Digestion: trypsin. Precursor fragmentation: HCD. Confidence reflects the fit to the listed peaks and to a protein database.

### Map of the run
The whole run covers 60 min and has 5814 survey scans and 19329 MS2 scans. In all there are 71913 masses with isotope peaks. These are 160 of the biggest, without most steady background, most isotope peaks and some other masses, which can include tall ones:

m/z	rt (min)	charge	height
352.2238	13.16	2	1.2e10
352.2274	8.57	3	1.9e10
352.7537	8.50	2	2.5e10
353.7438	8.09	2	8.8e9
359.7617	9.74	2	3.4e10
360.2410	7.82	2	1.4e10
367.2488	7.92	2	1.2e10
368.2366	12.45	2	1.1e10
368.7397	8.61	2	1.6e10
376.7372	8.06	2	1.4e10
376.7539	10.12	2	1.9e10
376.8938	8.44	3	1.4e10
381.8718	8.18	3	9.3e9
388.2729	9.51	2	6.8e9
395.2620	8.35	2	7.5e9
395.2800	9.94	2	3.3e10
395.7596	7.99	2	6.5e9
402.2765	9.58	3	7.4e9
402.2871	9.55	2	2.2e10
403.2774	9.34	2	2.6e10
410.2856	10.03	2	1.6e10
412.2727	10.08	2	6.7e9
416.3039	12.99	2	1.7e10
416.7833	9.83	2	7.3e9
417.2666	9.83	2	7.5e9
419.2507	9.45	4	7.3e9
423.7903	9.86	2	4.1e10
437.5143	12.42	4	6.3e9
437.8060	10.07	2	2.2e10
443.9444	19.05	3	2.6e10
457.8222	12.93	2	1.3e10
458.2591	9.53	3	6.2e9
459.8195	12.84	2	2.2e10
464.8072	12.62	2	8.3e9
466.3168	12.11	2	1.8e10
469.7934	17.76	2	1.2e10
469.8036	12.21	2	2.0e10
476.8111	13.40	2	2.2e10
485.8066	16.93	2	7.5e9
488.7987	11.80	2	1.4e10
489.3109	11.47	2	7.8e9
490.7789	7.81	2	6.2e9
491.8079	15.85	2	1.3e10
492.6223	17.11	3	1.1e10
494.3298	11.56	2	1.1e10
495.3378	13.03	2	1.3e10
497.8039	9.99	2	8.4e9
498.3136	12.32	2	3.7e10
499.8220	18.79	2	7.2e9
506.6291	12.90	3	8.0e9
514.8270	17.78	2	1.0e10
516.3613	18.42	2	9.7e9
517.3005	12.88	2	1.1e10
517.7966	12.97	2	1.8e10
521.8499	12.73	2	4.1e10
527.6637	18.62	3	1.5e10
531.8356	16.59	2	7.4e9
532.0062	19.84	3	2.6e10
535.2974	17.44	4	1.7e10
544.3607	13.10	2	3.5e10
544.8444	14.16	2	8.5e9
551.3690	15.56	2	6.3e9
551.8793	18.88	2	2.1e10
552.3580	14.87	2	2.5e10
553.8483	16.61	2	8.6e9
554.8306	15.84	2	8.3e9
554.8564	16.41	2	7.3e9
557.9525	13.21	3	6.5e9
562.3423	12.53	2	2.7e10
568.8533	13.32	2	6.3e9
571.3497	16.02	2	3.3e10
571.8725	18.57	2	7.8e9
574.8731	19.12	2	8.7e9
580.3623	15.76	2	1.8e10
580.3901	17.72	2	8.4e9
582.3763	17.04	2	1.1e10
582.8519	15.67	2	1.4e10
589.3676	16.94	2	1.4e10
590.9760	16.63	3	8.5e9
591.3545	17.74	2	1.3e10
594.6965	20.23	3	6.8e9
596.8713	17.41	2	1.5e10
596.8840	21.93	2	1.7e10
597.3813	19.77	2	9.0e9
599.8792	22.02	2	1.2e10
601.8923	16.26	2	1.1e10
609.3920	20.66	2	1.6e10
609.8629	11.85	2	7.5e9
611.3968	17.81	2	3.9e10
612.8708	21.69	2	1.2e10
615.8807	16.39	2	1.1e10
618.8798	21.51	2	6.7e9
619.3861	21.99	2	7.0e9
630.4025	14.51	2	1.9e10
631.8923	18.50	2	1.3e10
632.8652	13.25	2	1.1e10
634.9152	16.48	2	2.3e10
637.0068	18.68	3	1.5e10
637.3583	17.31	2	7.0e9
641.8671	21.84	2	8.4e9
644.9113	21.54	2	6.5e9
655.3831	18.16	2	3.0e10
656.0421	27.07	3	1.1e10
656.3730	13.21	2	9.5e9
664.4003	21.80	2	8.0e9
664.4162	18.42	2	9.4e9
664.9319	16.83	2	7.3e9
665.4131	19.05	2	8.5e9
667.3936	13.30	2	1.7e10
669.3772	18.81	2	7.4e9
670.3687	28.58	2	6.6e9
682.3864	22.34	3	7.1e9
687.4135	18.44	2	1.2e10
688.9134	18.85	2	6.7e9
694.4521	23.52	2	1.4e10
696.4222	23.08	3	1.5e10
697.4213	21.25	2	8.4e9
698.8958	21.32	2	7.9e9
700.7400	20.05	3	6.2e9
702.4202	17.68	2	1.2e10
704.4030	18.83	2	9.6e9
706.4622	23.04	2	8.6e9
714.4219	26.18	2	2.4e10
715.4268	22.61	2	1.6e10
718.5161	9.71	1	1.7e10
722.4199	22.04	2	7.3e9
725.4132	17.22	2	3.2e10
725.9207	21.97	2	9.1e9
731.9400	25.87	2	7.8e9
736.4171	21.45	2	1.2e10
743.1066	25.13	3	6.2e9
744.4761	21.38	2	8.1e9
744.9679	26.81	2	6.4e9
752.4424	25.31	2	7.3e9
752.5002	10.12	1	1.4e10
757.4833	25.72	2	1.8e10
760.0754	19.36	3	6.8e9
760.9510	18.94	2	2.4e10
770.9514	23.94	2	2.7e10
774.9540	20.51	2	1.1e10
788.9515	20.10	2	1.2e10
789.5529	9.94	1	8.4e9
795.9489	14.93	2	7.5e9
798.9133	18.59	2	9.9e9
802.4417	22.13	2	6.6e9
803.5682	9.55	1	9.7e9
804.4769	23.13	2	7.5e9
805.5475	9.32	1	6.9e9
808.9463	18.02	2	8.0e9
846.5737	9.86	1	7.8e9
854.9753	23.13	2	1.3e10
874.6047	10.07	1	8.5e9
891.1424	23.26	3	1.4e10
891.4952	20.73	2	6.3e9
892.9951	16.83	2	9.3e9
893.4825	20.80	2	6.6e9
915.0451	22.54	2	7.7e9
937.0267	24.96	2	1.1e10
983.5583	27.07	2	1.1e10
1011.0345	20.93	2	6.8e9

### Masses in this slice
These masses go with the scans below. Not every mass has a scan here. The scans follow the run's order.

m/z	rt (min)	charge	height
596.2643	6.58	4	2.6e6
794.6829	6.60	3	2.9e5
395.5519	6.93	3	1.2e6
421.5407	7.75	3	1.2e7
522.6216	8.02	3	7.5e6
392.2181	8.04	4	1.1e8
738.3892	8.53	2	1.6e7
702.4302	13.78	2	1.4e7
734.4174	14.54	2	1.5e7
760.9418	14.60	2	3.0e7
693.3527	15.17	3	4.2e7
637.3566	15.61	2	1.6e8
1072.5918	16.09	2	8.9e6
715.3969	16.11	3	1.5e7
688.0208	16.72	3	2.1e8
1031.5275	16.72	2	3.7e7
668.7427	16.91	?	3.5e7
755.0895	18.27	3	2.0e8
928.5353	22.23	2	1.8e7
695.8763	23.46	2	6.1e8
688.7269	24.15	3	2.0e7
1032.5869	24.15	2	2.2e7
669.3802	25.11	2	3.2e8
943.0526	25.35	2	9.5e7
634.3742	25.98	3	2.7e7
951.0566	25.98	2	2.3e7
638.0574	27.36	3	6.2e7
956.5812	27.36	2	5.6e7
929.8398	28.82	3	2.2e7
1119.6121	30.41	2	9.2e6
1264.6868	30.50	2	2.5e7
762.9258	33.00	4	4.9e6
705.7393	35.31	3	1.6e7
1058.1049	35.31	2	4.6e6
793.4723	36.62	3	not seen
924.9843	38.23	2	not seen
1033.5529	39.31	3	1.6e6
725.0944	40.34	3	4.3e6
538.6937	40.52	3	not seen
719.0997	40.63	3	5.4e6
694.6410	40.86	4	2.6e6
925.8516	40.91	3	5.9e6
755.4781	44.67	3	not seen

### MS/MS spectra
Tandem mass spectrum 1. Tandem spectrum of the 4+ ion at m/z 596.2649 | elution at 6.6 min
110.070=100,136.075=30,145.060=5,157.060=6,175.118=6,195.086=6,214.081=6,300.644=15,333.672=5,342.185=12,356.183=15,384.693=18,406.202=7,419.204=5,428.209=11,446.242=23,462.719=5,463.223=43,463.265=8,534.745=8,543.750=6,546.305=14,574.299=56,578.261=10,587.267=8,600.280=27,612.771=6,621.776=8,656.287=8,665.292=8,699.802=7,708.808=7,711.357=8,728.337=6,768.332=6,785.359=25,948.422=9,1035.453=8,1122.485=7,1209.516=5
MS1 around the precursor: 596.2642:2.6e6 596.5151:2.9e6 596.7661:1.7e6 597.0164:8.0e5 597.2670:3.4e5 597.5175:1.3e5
Labelled peaks: 110.070: H immonium, 136.075: Y immonium, 145.060: internal GS, 175.118: y1, 195.086: internal HG, 300.644: y6^2, 356.183: b4^2, 384.693: b5^2, 406.202: y4, 419.204: b6-18^2, 428.209: b6^2, 446.242: b2, 462.719: b7-18^2, 463.223: y5, 534.745: b9-18^2, 543.750: b9^2, 546.305: a3, 574.299: b3, 578.261: b10-18^2, 587.267: b10^2, 600.280: y6, 621.776: b11-18^2, 665.292: b12-18^2, 708.808: b13-18^2, 711.357: b4, 728.337: y7, 768.332: y8-17, 785.359: y8, 948.422: y9, 1035.453: y10, 1122.485: y11, 1209.516: y12
Ranking:
* (tmt)-SEQHGSSSGSSSSYGQHGSGSR	very high

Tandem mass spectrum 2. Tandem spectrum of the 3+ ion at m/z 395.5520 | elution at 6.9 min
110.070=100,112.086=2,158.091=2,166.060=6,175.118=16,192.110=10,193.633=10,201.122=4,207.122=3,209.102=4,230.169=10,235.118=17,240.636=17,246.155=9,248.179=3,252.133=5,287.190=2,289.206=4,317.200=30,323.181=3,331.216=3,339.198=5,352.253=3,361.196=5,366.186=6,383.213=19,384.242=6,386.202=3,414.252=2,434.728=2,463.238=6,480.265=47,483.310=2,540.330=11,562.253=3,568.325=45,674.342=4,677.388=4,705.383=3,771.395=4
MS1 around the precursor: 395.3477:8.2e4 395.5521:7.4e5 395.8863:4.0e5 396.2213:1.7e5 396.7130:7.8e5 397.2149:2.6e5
Labelled peaks: 110.070: H immonium, 112.086: R-17 immonium, 158.091: y1-17, 175.118: y1, 192.110: y3^2, 207.122: internal HP-28, 209.102: internal HA, 230.169: whole tag, 235.118: internal HP, 240.636: y4^2, 246.155: y2, 252.133: internal PPG, 289.206: a1, 317.200: b1, 366.186: y3-17, 383.213: y3, 386.202: y7^2, 414.252: b2, 434.728: y8^2, 463.238: y4-17, 480.265: y4, 483.310: a3, 540.330: a4, 568.325: b4, 674.342: y6, 677.388: a5, 705.383: b5, 771.395: y7
Ranking:
* (tmt)-SPPGHPHAR	very high

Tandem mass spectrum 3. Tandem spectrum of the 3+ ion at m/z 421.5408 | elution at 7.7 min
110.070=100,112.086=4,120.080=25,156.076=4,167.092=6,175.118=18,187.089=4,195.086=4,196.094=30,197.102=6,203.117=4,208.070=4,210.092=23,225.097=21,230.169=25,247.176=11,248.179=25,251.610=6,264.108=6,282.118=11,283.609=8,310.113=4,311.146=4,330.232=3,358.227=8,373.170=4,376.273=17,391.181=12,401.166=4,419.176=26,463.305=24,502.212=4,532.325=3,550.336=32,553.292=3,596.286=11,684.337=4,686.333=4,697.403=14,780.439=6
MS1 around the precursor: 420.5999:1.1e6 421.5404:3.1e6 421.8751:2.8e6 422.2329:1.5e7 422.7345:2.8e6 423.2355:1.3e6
Labelled peaks: 110.070: H immonium, 120.080: F immonium, 167.092: internal GH-28, 195.086: internal GH, 197.102: a2, 210.092: b4^2, 225.097: b2, 230.169: whole tag, 264.108: b3-18, 282.118: b3, 283.609: b5^2, 376.273: y1, 391.181: a4, 401.166: b4-18, 419.176: b4, 463.305: y2, 502.212: b5-64, 532.325: y3-18, 550.336: y3, 697.403: y4, 780.439: y5-64
Ranking:
* HSGHM(ox)FSSK(tmt)	very high

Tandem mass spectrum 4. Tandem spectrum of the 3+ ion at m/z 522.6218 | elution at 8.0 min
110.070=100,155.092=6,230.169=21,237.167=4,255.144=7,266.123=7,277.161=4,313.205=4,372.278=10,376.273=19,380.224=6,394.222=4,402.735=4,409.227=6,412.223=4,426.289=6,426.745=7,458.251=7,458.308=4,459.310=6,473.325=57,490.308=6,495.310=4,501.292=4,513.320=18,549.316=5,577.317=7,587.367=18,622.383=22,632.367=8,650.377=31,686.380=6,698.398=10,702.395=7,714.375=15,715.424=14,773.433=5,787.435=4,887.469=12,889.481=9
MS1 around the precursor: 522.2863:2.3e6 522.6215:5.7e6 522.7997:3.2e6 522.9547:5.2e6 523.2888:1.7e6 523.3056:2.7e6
Labelled peaks: 110.070: H immonium, 230.169: whole tag, 237.167: y2^2, 266.123: internal HQ, 376.273: y1, 426.289: b2-64, 426.745: y5^2, 473.325: y2, 501.292: prec-64^3, 513.320: b3-64, 577.317: b3, 587.367: y3, 650.377: b4-64, 686.380: a4, 698.398: y4-17, 714.375: b4, 715.424: y4, 787.435: b5-64
Ranking:
* (tmt)-M(ox)ISHHQNPK(tmt)	very high

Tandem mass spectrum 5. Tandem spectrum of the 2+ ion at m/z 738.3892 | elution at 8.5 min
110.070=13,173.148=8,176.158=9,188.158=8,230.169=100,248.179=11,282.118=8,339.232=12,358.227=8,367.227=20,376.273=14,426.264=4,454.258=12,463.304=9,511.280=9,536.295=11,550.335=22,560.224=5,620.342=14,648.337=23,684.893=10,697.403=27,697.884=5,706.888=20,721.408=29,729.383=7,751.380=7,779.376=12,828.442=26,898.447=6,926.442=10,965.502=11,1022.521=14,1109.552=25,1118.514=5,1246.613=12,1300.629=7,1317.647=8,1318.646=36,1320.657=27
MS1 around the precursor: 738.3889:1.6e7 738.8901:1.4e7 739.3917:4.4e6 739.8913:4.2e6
Against scan 3, the neutral mass is about 213.16 Da heavier. Recurring here: scan 3's y1, y2, y3 and y4.
Labelled peaks: 110.070: H immonium, 230.169: whole tag, 282.118: internal SGH, 339.232: a1, 367.227: b1, 376.273: y1, 426.264: a2, 454.258: b2, 463.304: y2, 511.280: b3, 550.335: y3, 620.342: a4, 648.337: b4, 697.403: y4, 729.383: prec-18^2, 751.380: a5, 779.376: b5, 828.442: y5, 898.447: a6, 926.442: b6, 965.502: y6, 1022.521: y7, 1109.552: y8
Ranking:
* (tmt)-HSGHMFSSK(tmt)	very high

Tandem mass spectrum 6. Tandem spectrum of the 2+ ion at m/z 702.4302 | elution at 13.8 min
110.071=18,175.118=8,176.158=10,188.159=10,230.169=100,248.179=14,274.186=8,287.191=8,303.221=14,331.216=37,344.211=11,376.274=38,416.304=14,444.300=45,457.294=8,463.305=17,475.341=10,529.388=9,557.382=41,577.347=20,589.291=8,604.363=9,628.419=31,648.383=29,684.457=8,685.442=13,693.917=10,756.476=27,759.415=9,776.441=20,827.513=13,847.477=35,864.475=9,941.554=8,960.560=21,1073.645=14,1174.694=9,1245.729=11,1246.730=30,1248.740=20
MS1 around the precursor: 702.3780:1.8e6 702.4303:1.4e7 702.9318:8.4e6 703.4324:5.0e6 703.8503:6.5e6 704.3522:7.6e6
Labelled peaks: 230.169: whole tag, 303.221: a1, 331.216: b1, 376.274: y1, 416.304: a2, 444.300: b2, 463.305: y2, 529.388: a3, 557.382: b3, 577.347: y3, 628.419: b4, 648.383: y4, 693.917: prec-17^2, 756.476: b5, 759.415: y5-17, 776.441: y5, 827.513: b6, 847.477: y6, 941.554: b7, 960.560: y7, 1073.645: y8
Ranking:
* (tmt)-TLLAQANSK(tmt)	very high

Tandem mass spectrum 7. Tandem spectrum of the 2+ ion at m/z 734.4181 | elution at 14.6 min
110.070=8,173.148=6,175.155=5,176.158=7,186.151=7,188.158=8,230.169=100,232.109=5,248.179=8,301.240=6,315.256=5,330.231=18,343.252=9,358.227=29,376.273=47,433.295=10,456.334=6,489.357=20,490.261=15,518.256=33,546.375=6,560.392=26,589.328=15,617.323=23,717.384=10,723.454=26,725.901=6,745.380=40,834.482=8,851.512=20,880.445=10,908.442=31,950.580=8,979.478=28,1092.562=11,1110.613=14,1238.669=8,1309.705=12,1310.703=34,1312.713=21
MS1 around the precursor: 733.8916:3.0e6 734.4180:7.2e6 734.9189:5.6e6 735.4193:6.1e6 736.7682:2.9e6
Labelled peaks: 230.169: whole tag, 330.231: a1, 358.227: b1, 376.273: y1, 489.357: y2, 490.261: a2, 518.256: b2, 560.392: y3, 589.328: a3, 617.323: b3, 717.384: a4, 723.454: y4, 725.901: prec-17^2, 745.380: b4, 834.482: y5-17, 851.512: y5, 880.445: a5, 908.442: b5, 950.580: y6, 979.478: b6, 1092.562: b7, 1110.613: y7
Ranking:
* (tmt)-QC(cam)VQYALK(tmt)	very high

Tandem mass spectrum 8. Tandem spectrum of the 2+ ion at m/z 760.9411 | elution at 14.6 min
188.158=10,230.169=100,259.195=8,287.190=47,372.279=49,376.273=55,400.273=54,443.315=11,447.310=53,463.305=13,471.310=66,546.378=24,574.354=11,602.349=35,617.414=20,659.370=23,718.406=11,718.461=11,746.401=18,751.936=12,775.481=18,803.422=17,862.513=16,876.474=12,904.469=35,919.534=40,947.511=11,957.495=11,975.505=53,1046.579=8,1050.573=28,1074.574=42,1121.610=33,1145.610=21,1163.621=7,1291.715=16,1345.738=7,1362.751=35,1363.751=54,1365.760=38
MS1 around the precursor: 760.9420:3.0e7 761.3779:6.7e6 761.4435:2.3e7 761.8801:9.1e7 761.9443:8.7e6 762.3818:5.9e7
Labelled peaks: 230.169: whole tag, 259.195: a1, 287.190: b1, 372.279: a2, 376.273: y1, 400.273: b2, 443.315: a3, 447.310: y2, 471.310: b3, 546.378: y3, 574.354: a4, 602.349: b4, 617.414: y4, 659.370: b5, 718.406: a6, 718.461: y5, 746.401: b6, 751.936: prec-18^2, 775.481: y6, 803.422: b7, 862.513: y7, 876.474: a8, 904.469: b8, 919.534: y8, 947.511: a9, 957.495: b9-18, 975.505: b9, 1046.579: a10, 1050.573: y9, 1074.574: b10, 1121.610: y10, 1145.610: b11
Ranking:
* (tmt)-GIAMGSGTAVAK(tmt)	very high

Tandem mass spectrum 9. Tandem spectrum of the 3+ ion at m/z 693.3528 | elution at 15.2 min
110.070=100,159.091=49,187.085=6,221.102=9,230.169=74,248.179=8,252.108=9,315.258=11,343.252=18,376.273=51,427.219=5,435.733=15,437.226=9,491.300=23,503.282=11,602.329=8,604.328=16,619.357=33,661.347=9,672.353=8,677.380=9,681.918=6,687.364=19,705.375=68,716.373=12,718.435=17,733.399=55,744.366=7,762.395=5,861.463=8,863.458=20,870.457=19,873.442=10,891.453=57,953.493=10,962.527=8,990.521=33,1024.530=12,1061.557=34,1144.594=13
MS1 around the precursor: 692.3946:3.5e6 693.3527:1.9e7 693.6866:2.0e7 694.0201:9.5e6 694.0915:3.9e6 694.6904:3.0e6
Labelled peaks: 110.070: H immonium, 159.091: W immonium, 230.169: whole tag, 252.108: internal HN, 315.258: a1, 343.252: b1, 376.273: y1, 427.219: y5-17^2, 435.733: y5^2, 491.300: y2, 503.282: b2, 602.329: y3-17, 604.328: b3, 619.357: y3, 677.380: a4, 687.364: b4-18, 705.375: b4, 716.373: y4-17, 733.399: y4, 863.458: a5, 870.457: y5, 873.442: b5-18, 891.453: b5, 953.493: y6-64, 962.527: a6, 990.521: b6, 1024.530: y7-64, 1061.557: b7, 1144.594: b8-64
Ranking:
* (tmt)-IC(cam)TTWVAM(ox)HNQDK(tmt)	very high

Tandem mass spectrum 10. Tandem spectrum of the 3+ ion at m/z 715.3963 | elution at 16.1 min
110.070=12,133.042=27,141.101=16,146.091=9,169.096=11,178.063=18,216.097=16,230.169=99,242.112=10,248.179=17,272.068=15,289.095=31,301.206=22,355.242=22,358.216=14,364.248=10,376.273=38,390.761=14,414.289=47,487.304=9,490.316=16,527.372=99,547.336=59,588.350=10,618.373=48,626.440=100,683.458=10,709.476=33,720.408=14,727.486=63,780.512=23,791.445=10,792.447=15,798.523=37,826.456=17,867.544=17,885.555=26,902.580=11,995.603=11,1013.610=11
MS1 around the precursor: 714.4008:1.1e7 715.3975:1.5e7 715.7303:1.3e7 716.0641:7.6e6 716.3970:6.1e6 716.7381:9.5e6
Labelled peaks: 133.042: C(cam) immonium, 141.101: internal PA-28, 169.096: internal PA, 216.097: internal SQ, 230.169: whole tag, 289.095: internal QC(cam), 301.206: b1, 358.216: y5^2, 376.273: y1, 414.289: b2, 490.316: y2, 527.372: b3, 547.336: y3, 618.373: y4, 626.440: b4, 709.476: b5-18, 727.486: b5, 780.512: b6-18, 798.523: b6, 826.456: y6-17, 867.544: b7-18, 885.555: b7, 995.603: b8-18, 1013.610: b8
Ranking:
* (tmt)-ALLVTASQC(cam)QQPAGNK(tmt)	very high

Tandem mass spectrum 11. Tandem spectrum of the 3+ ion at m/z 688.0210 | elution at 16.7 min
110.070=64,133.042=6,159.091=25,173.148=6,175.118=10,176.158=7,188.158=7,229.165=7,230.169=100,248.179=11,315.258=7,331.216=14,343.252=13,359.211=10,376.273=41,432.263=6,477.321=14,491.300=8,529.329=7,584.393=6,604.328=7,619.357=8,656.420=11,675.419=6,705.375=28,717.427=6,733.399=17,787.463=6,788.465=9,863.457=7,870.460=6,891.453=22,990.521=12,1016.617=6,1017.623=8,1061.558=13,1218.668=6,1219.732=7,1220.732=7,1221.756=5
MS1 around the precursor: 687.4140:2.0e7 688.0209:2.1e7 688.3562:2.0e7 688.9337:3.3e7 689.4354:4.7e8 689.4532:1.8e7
Relative to scan 9, the neutral mass is about 16.00 Da lighter. Recurring here: scan 9's b5, b6, b7, y1, y2, y3, y4 and y5.
Labelled peaks: 110.070: H immonium, 133.042: C(cam) immonium, 159.091: W immonium, 230.169: whole tag, 315.258: a1, 343.252: b1, 376.273: y1, 491.300: y2, 604.328: b3, 619.357: y3, 705.375: b4, 733.399: y4, 863.457: a5, 870.460: y5, 891.453: b5, 990.521: b6, 1061.558: b7
Ranking:
* (tmt)-IC(cam)TTWVAMHNQDK(tmt)	very high

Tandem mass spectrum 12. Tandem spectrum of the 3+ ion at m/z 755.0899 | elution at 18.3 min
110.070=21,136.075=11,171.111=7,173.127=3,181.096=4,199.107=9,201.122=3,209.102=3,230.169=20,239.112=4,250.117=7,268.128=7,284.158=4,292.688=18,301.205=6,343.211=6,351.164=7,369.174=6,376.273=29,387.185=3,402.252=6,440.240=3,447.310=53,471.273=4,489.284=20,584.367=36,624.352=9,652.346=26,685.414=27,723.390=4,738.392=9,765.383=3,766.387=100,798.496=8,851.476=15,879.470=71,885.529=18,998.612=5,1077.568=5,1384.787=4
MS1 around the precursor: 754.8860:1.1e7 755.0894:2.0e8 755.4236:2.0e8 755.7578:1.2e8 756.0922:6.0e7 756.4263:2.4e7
Labelled peaks: 110.070: H immonium, 136.075: Y immonium, 171.111: internal PT-28, 173.127: internal LS-28, 181.096: internal PT-18, 199.107: internal PT, 201.122: internal LS, 209.102: internal HA, 230.169: whole tag, 239.112: internal TH, 292.688: y3^2, 301.205: b1, 343.211: y4^2, 376.273: y1, 387.185: internal PTST, 402.252: b2, 447.310: y2, 471.273: b3-18, 489.284: b3, 584.367: y3, 624.352: a4, 652.346: b4, 685.414: y4, 738.392: a5, 766.387: b5, 798.496: y5, 851.476: a6, 879.470: b6, 885.529: y6, 998.612: y7, 1077.568: b8, 1384.787: y11
Ranking:
* (tmt)-ATSYNLPTSTLSLTHAK(tmt)	very high

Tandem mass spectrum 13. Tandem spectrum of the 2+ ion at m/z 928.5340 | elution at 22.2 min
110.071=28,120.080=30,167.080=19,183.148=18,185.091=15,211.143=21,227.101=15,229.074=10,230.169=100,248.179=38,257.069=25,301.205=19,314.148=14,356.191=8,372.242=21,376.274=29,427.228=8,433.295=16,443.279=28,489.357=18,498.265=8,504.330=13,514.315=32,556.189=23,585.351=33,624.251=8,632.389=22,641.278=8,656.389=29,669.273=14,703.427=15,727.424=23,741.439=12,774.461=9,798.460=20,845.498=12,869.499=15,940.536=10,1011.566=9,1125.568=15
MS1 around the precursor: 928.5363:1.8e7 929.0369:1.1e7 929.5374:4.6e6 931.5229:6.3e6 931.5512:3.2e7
Labelled peaks: 230.169: whole tag, 301.205: b1, 372.242: b2, 376.274: y1, 433.295: y2, 443.279: b3, 504.330: y3, 514.315: b4, 585.351: b5, 632.389: y5, 656.389: b6, 703.427: y6, 727.424: b7, 774.461: y7, 798.460: b8, 845.498: y8, 869.499: b9, 940.536: b10, 1011.566: b11
Ranking:
* (tmt)-AAAAAAAAAAAAAAGAAGK(tmt)	very high

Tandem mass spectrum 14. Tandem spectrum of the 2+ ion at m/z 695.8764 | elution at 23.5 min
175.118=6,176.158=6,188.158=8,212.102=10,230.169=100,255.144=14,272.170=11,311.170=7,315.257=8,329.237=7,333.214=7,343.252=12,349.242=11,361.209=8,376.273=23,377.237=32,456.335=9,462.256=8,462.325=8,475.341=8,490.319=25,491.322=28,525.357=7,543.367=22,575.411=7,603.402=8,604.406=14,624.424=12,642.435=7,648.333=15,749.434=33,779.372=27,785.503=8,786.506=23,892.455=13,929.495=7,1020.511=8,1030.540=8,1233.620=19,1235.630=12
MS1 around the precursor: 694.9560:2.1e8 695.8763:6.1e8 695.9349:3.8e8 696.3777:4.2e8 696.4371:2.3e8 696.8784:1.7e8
Labelled peaks: 175.118: y1, 230.169: whole tag, 255.144: y2-17, 272.170: y2, 333.214: a1, 361.209: b1, 462.256: b2, 648.333: b3, 779.372: b4, 892.455: b5, 929.495: y7, 1020.511: b6, 1030.540: y8
Ranking:
* (tmt)-MTWMIQVPR	very high

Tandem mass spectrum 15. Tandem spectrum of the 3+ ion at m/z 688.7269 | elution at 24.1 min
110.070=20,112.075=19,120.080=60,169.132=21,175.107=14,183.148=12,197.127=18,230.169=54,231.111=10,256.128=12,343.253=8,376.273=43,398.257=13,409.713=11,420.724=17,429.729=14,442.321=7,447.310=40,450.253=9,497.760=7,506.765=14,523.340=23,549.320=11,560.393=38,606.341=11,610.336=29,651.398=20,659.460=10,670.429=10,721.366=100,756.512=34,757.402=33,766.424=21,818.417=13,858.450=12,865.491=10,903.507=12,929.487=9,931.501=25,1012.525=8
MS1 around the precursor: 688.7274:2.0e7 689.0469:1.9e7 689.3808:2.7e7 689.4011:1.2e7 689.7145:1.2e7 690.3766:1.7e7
Labelled peaks: 120.080: F immonium, 169.132: internal PV-28, 197.127: internal PV, 230.169: whole tag, 376.273: y1, 447.310: y2, 450.253: b2, 549.320: b3, 560.393: y3, 606.341: b4, 659.460: y4, 721.366: b5, 756.512: y5, 818.417: b6, 903.507: a7, 931.501: b7
Ranking:
* (tmt)-YGVGDPIFTEPVIAK(tmt)	very high

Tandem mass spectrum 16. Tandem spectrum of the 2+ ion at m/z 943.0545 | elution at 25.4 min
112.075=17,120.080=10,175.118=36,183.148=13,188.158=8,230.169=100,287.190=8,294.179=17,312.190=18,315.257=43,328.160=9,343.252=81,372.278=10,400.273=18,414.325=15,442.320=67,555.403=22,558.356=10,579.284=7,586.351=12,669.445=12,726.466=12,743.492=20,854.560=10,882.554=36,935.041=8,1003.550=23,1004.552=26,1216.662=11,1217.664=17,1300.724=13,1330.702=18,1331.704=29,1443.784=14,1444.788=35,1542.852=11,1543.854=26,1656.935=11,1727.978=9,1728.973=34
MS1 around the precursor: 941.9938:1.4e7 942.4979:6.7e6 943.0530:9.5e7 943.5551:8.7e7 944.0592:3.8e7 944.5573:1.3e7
Labelled peaks: no ion series assigned
Ranking: not identified

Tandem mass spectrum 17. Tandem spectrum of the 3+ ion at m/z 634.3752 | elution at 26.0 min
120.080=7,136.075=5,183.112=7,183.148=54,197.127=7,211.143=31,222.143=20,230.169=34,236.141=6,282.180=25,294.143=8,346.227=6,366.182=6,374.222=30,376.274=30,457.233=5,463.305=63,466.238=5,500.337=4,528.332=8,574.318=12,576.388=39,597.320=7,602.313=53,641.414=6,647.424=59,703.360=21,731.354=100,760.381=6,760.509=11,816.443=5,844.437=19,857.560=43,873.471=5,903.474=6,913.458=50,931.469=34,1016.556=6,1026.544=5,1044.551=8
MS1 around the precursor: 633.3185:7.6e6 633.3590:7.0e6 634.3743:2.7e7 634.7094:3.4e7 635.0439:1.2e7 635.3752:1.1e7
Labelled peaks: 183.148: internal LP-28, 211.143: internal LP, 230.169: whole tag, 282.180: internal PIA, 346.227: a2, 374.222: b2, 376.274: y1, 463.305: y2, 574.318: a4, 576.388: y3, 602.313: b4, 647.424: y4, 703.360: a5, 731.354: b5, 760.509: y5, 816.443: a6, 844.437: b6, 857.560: y6, 903.474: a7, 913.458: b7-18, 931.469: b7, 1016.556: a8, 1026.544: b8-18, 1044.551: b8
Ranking:
* (tmt)-GSPMEISLPIALSK(tmt)	very high

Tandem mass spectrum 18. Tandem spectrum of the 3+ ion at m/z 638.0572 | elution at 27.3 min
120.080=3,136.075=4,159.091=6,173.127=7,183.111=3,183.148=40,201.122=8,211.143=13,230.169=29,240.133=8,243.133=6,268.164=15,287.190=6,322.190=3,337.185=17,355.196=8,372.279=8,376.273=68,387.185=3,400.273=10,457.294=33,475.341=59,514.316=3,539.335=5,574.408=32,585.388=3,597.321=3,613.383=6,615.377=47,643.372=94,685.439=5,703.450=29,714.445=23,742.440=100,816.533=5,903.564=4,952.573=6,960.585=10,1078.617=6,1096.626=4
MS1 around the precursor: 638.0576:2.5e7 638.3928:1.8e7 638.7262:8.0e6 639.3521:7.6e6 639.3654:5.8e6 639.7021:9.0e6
Labelled peaks: 159.091: W immonium, 173.127: internal SL-28, 183.111: internal SL-18, 183.148: internal PI-28, 201.122: internal SL, 211.143: internal PI, 230.169: whole tag, 243.133: internal LE, 268.164: internal PIG, 287.190: b1, 355.196: internal PIGS, 372.279: a2, 376.273: y1, 387.185: internal GSLE, 400.273: b2, 457.294: b3, 475.341: y2, 574.408: y3, 597.321: internal PIGSLE, 615.377: a4, 643.372: b4, 685.439: y4-18, 703.450: y4, 714.445: a5, 742.440: b5, 816.533: y5, 903.564: y6, 952.573: b7, 960.585: y7, 1078.617: b9-18, 1096.626: b9
Ranking:
* (tmt)-GIGWVPIGSLEVVK(tmt)	very high

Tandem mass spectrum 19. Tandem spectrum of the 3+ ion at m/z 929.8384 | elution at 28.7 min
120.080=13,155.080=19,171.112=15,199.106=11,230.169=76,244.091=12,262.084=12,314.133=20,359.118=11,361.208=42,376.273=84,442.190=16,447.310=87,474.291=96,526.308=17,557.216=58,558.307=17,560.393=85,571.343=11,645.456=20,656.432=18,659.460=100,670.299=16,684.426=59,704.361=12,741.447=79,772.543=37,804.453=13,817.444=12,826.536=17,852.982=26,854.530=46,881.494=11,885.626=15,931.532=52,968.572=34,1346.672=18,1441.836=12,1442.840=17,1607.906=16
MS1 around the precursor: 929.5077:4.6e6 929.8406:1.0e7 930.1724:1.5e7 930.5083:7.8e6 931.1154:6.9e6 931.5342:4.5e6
Labelled peaks: 171.112: internal IG, 199.106: internal PT, 230.169: whole tag, 244.091: internal DQ, 262.084: internal NM(ox), 314.133: internal PTD, 359.118: internal DQD, 361.208: b1, 376.273: y1, 442.190: internal PTDQ, 447.310: y2, 474.291: b2, 557.216: internal PTDQD, 560.393: y3, 571.343: b3, 656.432: a4, 659.460: y4, 670.299: internal PTDQDL, 684.426: b4, 741.447: b5, 772.543: y5, 826.536: a6, 854.530: b6, 885.626: y6, 968.572: b7, 1346.672: b10, 1441.836: y11, 1442.840: y11 iso1
Ranking:
* (tmt)-MLPIGLNM(ox)C(cam)APTDQDLIVLAK(tmt)	very high

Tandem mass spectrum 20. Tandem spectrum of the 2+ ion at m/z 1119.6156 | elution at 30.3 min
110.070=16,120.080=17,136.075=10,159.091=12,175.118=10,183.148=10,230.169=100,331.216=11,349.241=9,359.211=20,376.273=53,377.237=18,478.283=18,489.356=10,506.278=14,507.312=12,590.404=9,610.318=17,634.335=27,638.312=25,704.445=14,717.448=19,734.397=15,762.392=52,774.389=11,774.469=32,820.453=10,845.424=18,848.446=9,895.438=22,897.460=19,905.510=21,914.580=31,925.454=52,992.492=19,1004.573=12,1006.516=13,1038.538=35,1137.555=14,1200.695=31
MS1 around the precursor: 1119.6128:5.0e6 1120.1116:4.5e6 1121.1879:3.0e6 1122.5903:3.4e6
Labelled peaks: 120.080: F immonium, 136.075: Y immonium, 230.169: whole tag, 331.216: a1, 359.211: b1, 376.273: y1, 478.283: a2, 506.278: b2, 507.312: y2, 634.335: b3, 717.448: y4, 734.397: a4, 762.392: b4, 774.469: y5, 897.460: a5, 905.510: y6, 925.454: b5, 1004.573: y7, 1038.538: b6, 1200.695: y9
Ranking:
* (tmt)-EFQQYLPVVMGPLMK(tmt)	very high

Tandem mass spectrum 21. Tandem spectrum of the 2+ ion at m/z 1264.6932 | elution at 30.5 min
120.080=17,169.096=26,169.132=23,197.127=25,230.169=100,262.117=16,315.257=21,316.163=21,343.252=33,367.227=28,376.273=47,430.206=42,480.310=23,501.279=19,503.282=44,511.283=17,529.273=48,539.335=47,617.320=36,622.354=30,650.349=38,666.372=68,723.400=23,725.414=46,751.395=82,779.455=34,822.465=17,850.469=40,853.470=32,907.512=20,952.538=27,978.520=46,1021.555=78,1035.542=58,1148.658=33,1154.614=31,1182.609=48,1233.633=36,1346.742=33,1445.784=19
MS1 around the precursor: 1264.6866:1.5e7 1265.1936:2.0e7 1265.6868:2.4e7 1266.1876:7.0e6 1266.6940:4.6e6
Labelled peaks: 120.080: F immonium, 169.132: internal PV-28, 197.127: internal PV, 230.169: whole tag, 315.257: a1, 343.252: b1, 376.273: y1, 430.206: internal QGFP, 503.282: b2, 539.335: y2, 622.354: a3, 650.349: b3, 723.400: a4, 725.414: y3, 751.395: b4, 822.465: a5, 850.469: b5, 853.470: y4, 952.538: y5, 978.520: b6, 1035.542: b7, 1148.658: y7, 1154.614: a8, 1182.609: b8
Ranking:
* (tmt)-LC(cam)FTVQGFPTPVVQWYK(tmt)	high

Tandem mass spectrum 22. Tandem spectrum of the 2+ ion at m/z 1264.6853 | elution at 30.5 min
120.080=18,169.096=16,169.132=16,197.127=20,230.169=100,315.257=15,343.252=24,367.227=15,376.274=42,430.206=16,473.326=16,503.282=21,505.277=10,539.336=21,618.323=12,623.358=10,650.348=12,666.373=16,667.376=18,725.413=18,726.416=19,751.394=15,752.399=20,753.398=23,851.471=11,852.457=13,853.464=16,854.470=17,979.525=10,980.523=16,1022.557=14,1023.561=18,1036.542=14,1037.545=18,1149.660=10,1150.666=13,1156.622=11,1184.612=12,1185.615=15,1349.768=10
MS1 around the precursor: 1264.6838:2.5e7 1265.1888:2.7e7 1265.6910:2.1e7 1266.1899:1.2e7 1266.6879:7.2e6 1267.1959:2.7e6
Same precursor as scan 21 and at about the same time. Recurring here: scan 21's b1, b2, b3, b4, y1, y2, y3 and y4.
Labelled peaks: 120.080: F immonium, 230.169: whole tag, 315.257: a1, 343.252: b1, 376.274: y1, 430.206: internal QGFP, 503.282: b2, 539.336: y2, 650.348: b3, 725.413: y3, 751.394: b4, 853.464: y4, 854.470: y4 iso1
Ranking:
* (tmt)-LC(cam)FTVQGFPTPVVQWYK(tmt)	very high

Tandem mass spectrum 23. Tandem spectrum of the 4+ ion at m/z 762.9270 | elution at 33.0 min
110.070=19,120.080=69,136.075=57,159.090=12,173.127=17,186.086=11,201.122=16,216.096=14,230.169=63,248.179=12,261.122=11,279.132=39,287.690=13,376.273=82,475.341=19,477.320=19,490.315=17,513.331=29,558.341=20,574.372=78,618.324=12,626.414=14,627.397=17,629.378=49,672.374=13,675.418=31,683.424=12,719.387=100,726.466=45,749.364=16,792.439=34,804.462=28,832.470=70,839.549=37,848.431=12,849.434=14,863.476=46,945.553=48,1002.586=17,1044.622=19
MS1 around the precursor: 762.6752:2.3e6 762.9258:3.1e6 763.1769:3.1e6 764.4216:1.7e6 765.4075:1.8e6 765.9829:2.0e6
Labelled peaks: 120.080: F immonium, 173.127: internal IS-28, 186.086: internal NA, 201.122: internal IS, 216.096: internal TN, 230.169: whole tag, 287.690: y3^2, 376.273: y1, 477.320: y2, 574.372: y3, 675.418: y4, 719.387: b5, 804.462: y5, 832.470: b6, 945.553: b7, 1044.622: b8
Ranking:
* (tmt)-FGGIDILVNNASAISLTNTLETPTK(tmt) at M+1	high

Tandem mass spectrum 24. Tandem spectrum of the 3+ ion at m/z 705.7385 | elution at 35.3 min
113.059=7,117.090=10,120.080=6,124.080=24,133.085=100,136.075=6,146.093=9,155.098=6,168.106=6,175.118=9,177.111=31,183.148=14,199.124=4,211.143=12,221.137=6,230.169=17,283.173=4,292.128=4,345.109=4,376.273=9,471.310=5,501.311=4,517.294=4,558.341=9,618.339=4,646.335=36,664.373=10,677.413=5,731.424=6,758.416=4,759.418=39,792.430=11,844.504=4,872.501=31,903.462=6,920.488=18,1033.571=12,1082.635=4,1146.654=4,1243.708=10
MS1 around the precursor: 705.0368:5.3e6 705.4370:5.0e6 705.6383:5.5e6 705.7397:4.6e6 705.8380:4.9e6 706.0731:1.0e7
Labelled peaks: 136.075: Y immonium, 175.118: y1, 183.148: internal LP-28, 211.143: internal LP, 230.169: whole tag, 292.128: internal QY, 501.311: y4, 517.294: b2, 618.339: a3, 646.335: b3, 664.373: y5, 731.424: a4, 759.418: b4, 792.430: y6, 844.504: a5, 872.501: b5, 903.462: y7-17, 920.488: y7, 1033.571: y8, 1082.635: b7, 1146.654: y9, 1243.708: y10
Ranking:
* (tmt)-WTELLPLIQQYQVVR	very high

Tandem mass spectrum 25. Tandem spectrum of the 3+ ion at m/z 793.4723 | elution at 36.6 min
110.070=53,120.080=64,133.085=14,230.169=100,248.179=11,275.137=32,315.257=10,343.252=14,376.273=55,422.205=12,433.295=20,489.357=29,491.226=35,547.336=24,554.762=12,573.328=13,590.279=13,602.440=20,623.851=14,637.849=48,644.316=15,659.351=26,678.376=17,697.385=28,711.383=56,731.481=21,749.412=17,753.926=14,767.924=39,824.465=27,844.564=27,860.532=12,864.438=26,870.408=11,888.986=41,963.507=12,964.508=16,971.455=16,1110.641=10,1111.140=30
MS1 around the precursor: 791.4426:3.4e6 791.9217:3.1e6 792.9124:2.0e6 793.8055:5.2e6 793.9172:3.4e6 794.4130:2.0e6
Labelled peaks: 120.080: F immonium, 230.169: whole tag, 315.257: a1, 343.252: b1, 376.273: y1, 489.357: y2, 573.328: b6^2, 602.440: y3, 637.849: b7^2, 659.351: b4, 711.383: b8^2, 731.481: y4, 767.924: b9^2, 824.465: b10^2, 844.564: y5, 860.532: y10^2, 888.986: b11^2
Ranking:
* (tmt)-LSNDK(tmt)EEFILEILK(tmt)	very high

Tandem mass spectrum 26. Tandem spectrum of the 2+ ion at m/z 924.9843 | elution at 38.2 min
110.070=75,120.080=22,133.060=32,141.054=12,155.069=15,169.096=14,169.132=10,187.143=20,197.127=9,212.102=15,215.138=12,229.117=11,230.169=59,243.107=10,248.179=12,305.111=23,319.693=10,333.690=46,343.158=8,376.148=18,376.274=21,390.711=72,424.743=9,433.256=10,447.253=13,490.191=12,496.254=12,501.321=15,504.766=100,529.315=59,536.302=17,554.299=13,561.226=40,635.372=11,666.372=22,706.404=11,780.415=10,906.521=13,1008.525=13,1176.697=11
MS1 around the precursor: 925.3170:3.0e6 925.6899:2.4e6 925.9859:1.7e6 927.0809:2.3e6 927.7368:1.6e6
Labelled peaks: no ion series assigned
Ranking: not identified

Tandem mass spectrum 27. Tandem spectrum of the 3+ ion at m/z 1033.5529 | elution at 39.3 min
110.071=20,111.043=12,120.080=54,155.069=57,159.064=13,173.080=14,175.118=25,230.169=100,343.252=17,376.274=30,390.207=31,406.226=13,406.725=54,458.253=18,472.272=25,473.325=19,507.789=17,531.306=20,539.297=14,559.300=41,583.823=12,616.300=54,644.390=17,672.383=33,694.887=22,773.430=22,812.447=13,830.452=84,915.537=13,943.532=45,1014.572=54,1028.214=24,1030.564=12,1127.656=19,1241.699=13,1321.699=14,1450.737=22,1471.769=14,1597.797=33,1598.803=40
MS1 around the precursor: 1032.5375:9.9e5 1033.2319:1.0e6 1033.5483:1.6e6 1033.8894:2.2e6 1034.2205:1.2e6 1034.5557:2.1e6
Labelled peaks: 120.080: F immonium, 175.118: y1, 230.169: whole tag, 390.207: y4, 458.253: b3, 531.306: a4, 559.300: b4, 616.300: y6, 644.390: a5, 672.383: b5, 773.430: b6, 812.447: b7-18, 830.452: b7, 915.537: a8, 943.532: b8, 1014.572: b9, 1127.656: b10, 1241.699: b11, 1321.699: y10, 1450.737: y11, 1597.797: y12, 1598.803: y12 iso1
Ranking:
* (tmt)-GGNTLTGLALNFIFENSFK(tmt)PEAGSR	very high

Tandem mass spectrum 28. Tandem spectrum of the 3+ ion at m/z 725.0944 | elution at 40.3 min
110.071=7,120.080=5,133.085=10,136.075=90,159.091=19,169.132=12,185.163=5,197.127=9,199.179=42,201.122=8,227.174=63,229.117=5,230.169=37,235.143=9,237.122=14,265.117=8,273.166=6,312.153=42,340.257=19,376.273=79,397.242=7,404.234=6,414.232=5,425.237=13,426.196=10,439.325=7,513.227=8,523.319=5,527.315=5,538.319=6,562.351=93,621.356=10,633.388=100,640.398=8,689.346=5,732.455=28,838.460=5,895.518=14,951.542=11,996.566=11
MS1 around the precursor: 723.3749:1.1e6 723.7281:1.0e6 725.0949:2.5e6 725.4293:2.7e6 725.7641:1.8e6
Labelled peaks: 136.075: Y immonium, 159.091: W immonium, 169.132: internal PV-28, 197.127: internal PV, 199.179: a2, 201.122: internal DI-28, 227.174: b2, 229.117: internal DI, 230.169: whole tag, 237.122: internal TY-28, 265.117: internal TY, 273.166: y2-17^2, 312.153: internal PVD, 340.257: b3, 376.273: y1, 414.232: internal IVSN, 425.237: internal PVDI, 426.196: internal NPVD, 439.325: b4, 538.319: internal PVDIL, 562.351: y2, 633.388: y3, 640.398: b6, 732.455: y4, 895.518: y5, 951.542: b9, 996.566: y6
Ranking:
* LLIVSNPVDILTYVAWK(tmt)	moderate
* LIIVSNPVDILTYVAWK(tmt)	very low
* IIIVSNPVDILTYVAWK(tmt)	very low
Mass alone cannot separate the I and L versions.

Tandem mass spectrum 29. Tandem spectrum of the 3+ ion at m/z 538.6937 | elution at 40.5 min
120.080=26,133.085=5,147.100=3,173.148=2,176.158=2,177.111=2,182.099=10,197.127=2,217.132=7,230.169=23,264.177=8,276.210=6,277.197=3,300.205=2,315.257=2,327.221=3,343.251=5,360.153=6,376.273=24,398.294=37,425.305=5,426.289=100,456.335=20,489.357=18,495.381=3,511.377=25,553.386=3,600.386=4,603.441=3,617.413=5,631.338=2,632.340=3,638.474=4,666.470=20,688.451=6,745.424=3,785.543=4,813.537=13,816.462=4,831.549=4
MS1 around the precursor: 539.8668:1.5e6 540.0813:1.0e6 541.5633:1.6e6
Labelled peaks: 120.080: F immonium, 230.169: whole tag, 315.257: a1, 343.251: b1, 376.273: y1, 456.335: b2, 489.357: y2, 553.386: b3, 600.386: y3-17, 617.413: y3, 638.474: a4, 666.470: b4, 688.451: y4, 785.543: a5, 813.537: b5
Ranking:
* (tmt)-LLPLFLAQLK(tmt)	very high

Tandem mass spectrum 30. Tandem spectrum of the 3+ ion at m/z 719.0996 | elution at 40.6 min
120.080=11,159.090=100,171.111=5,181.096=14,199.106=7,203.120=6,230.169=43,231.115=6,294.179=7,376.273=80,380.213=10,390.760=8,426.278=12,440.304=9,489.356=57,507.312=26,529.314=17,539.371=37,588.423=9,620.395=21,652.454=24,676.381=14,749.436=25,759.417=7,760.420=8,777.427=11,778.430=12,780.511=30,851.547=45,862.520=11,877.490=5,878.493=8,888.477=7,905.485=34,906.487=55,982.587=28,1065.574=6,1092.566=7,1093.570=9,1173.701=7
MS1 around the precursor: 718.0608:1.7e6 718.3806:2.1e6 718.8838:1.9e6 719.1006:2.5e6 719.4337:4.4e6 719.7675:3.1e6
Labelled peaks: 171.111: internal PT-28, 181.096: internal PT-18, 199.106: internal PT, 230.169: whole tag, 376.273: y1, 440.304: b2, 507.312: y2, 539.371: b3, 620.395: y3, 652.454: b4, 749.436: y4, 780.511: b5, 851.547: b6, 862.520: y5, 982.587: b7, 1173.701: y8
Ranking:
* (tmt)-PLVIQAMPTLIELMK(tmt)	very high

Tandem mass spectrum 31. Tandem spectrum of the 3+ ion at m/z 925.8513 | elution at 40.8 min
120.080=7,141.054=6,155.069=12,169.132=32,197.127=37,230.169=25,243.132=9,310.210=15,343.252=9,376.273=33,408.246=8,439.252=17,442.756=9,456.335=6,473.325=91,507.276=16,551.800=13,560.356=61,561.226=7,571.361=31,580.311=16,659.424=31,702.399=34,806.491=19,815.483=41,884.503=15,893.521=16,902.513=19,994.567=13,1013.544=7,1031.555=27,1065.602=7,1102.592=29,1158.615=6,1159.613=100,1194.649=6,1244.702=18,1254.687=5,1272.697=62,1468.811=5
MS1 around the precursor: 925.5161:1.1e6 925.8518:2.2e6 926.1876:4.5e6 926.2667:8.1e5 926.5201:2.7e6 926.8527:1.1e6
Labelled peaks: 120.080: F immonium, 169.132: internal PV-28, 197.127: internal PV, 230.169: whole tag, 243.132: internal IE, 310.210: internal LPV, 343.252: b1, 376.273: y1, 439.252: internal PVIE, 456.335: b2, 473.325: y2, 560.356: y3, 571.361: b3, 659.424: y4, 702.399: b4, 806.491: y5, 815.483: b5, 884.503: b6-18, 893.521: y6, 902.513: b6, 994.567: y7, 1013.544: b7-18, 1031.555: b7, 1065.602: y8, 1102.592: b8, 1159.613: b9, 1194.649: y9, 1244.702: a10, 1254.687: b10-18, 1272.697: b10, 1468.811: b12
Ranking:
* (tmt)-LIDMLSEAGLPVIEATSFVSPK(tmt)	very high

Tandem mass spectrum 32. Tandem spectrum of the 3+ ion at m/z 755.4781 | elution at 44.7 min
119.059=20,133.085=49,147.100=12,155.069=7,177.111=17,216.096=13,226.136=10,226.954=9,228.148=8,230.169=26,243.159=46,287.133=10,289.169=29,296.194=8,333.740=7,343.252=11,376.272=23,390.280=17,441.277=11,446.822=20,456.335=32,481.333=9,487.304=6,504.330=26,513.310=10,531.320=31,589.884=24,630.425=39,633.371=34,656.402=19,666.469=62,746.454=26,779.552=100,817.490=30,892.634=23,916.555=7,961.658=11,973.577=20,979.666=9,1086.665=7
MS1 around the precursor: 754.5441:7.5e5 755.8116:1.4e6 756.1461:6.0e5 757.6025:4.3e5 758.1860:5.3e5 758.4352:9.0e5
Labelled peaks: 216.096: internal SQ, 230.169: whole tag, 287.133: internal SQA, 343.252: b1, 376.272: y1, 456.335: b2, 487.304: y2-17, 504.330: y2, 633.371: y3, 666.469: b4, 746.454: y4, 779.552: b5, 817.490: y5, 892.634: b6, 916.555: y6, 961.658: b7-18, 973.577: y7, 979.666: b7, 1086.665: y8
Ranking:
* (tmt)-LLPLLISQALGVALEQK(tmt)	very high

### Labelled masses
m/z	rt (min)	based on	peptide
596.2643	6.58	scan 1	(tmt)-SEQHGSSSGSSSSYGQHGSGSR
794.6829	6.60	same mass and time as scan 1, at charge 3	(tmt)-SEQHGSSSGSSSSYGQHGSGSR
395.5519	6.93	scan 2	(tmt)-SPPGHPHAR
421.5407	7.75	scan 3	HSGHM(ox)FSSK(tmt)
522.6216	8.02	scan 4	(tmt)-M(ox)ISHHQNPK(tmt)
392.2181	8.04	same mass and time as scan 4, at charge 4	(tmt)-M(ox)ISHHQNPK(tmt)
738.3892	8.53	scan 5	(tmt)-HSGHMFSSK(tmt)
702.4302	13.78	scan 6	(tmt)-TLLAQANSK(tmt)
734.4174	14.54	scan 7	(tmt)-QC(cam)VQYALK(tmt)
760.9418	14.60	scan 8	(tmt)-GIAMGSGTAVAK(tmt)
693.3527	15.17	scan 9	(tmt)-IC(cam)TTWVAM(ox)HNQDK(tmt)
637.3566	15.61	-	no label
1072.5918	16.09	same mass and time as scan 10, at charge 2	(tmt)-ALLVTASQC(cam)QQPAGNK(tmt)
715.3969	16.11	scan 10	(tmt)-ALLVTASQC(cam)QQPAGNK(tmt)
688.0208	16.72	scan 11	(tmt)-IC(cam)TTWVAMHNQDK(tmt)
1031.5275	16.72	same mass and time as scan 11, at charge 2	(tmt)-IC(cam)TTWVAMHNQDK(tmt)
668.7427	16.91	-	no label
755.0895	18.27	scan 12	(tmt)-ATSYNLPTSTLSLTHAK(tmt)
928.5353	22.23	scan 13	(tmt)-AAAAAAAAAAAAAAGAAGK(tmt)
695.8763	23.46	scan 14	(tmt)-MTWMIQVPR
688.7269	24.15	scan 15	(tmt)-YGVGDPIFTEPVIAK(tmt)
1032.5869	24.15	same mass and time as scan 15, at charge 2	(tmt)-YGVGDPIFTEPVIAK(tmt)
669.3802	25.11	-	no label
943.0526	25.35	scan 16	no label
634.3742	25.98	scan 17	(tmt)-GSPMEISLPIALSK(tmt)
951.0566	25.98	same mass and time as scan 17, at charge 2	(tmt)-GSPMEISLPIALSK(tmt)
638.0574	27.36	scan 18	(tmt)-GIGWVPIGSLEVVK(tmt)
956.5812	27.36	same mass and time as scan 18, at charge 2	(tmt)-GIGWVPIGSLEVVK(tmt)
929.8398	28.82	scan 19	(tmt)-MLPIGLNM(ox)C(cam)APTDQDLIVLAK(tmt)
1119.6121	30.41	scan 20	(tmt)-EFQQYLPVVMGPLMK(tmt)
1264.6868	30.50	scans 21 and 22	(tmt)-LC(cam)FTVQGFPTPVVQWYK(tmt)
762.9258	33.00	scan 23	(tmt)-FGGIDILVNNASAISLTNTLETPTK(tmt) at M+1
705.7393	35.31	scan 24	(tmt)-WTELLPLIQQYQVVR
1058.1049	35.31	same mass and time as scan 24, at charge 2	(tmt)-WTELLPLIQQYQVVR
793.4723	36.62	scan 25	(tmt)-LSNDK(tmt)EEFILEILK(tmt)
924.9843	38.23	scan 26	no label
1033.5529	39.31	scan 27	(tmt)-GGNTLTGLALNFIFENSFK(tmt)PEAGSR
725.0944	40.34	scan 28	LLIVSNPVDILTYVAWK(tmt) (I or L uncertain)
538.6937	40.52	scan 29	(tmt)-LLPLFLAQLK(tmt)
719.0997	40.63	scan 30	(tmt)-PLVIQAMPTLIELMK(tmt)
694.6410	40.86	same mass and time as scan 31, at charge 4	(tmt)-LIDMLSEAGLPVIEATSFVSPK(tmt)
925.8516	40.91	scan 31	(tmt)-LIDMLSEAGLPVIEATSFVSPK(tmt)
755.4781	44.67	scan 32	(tmt)-LLPLLISQALGVALEQK(tmt)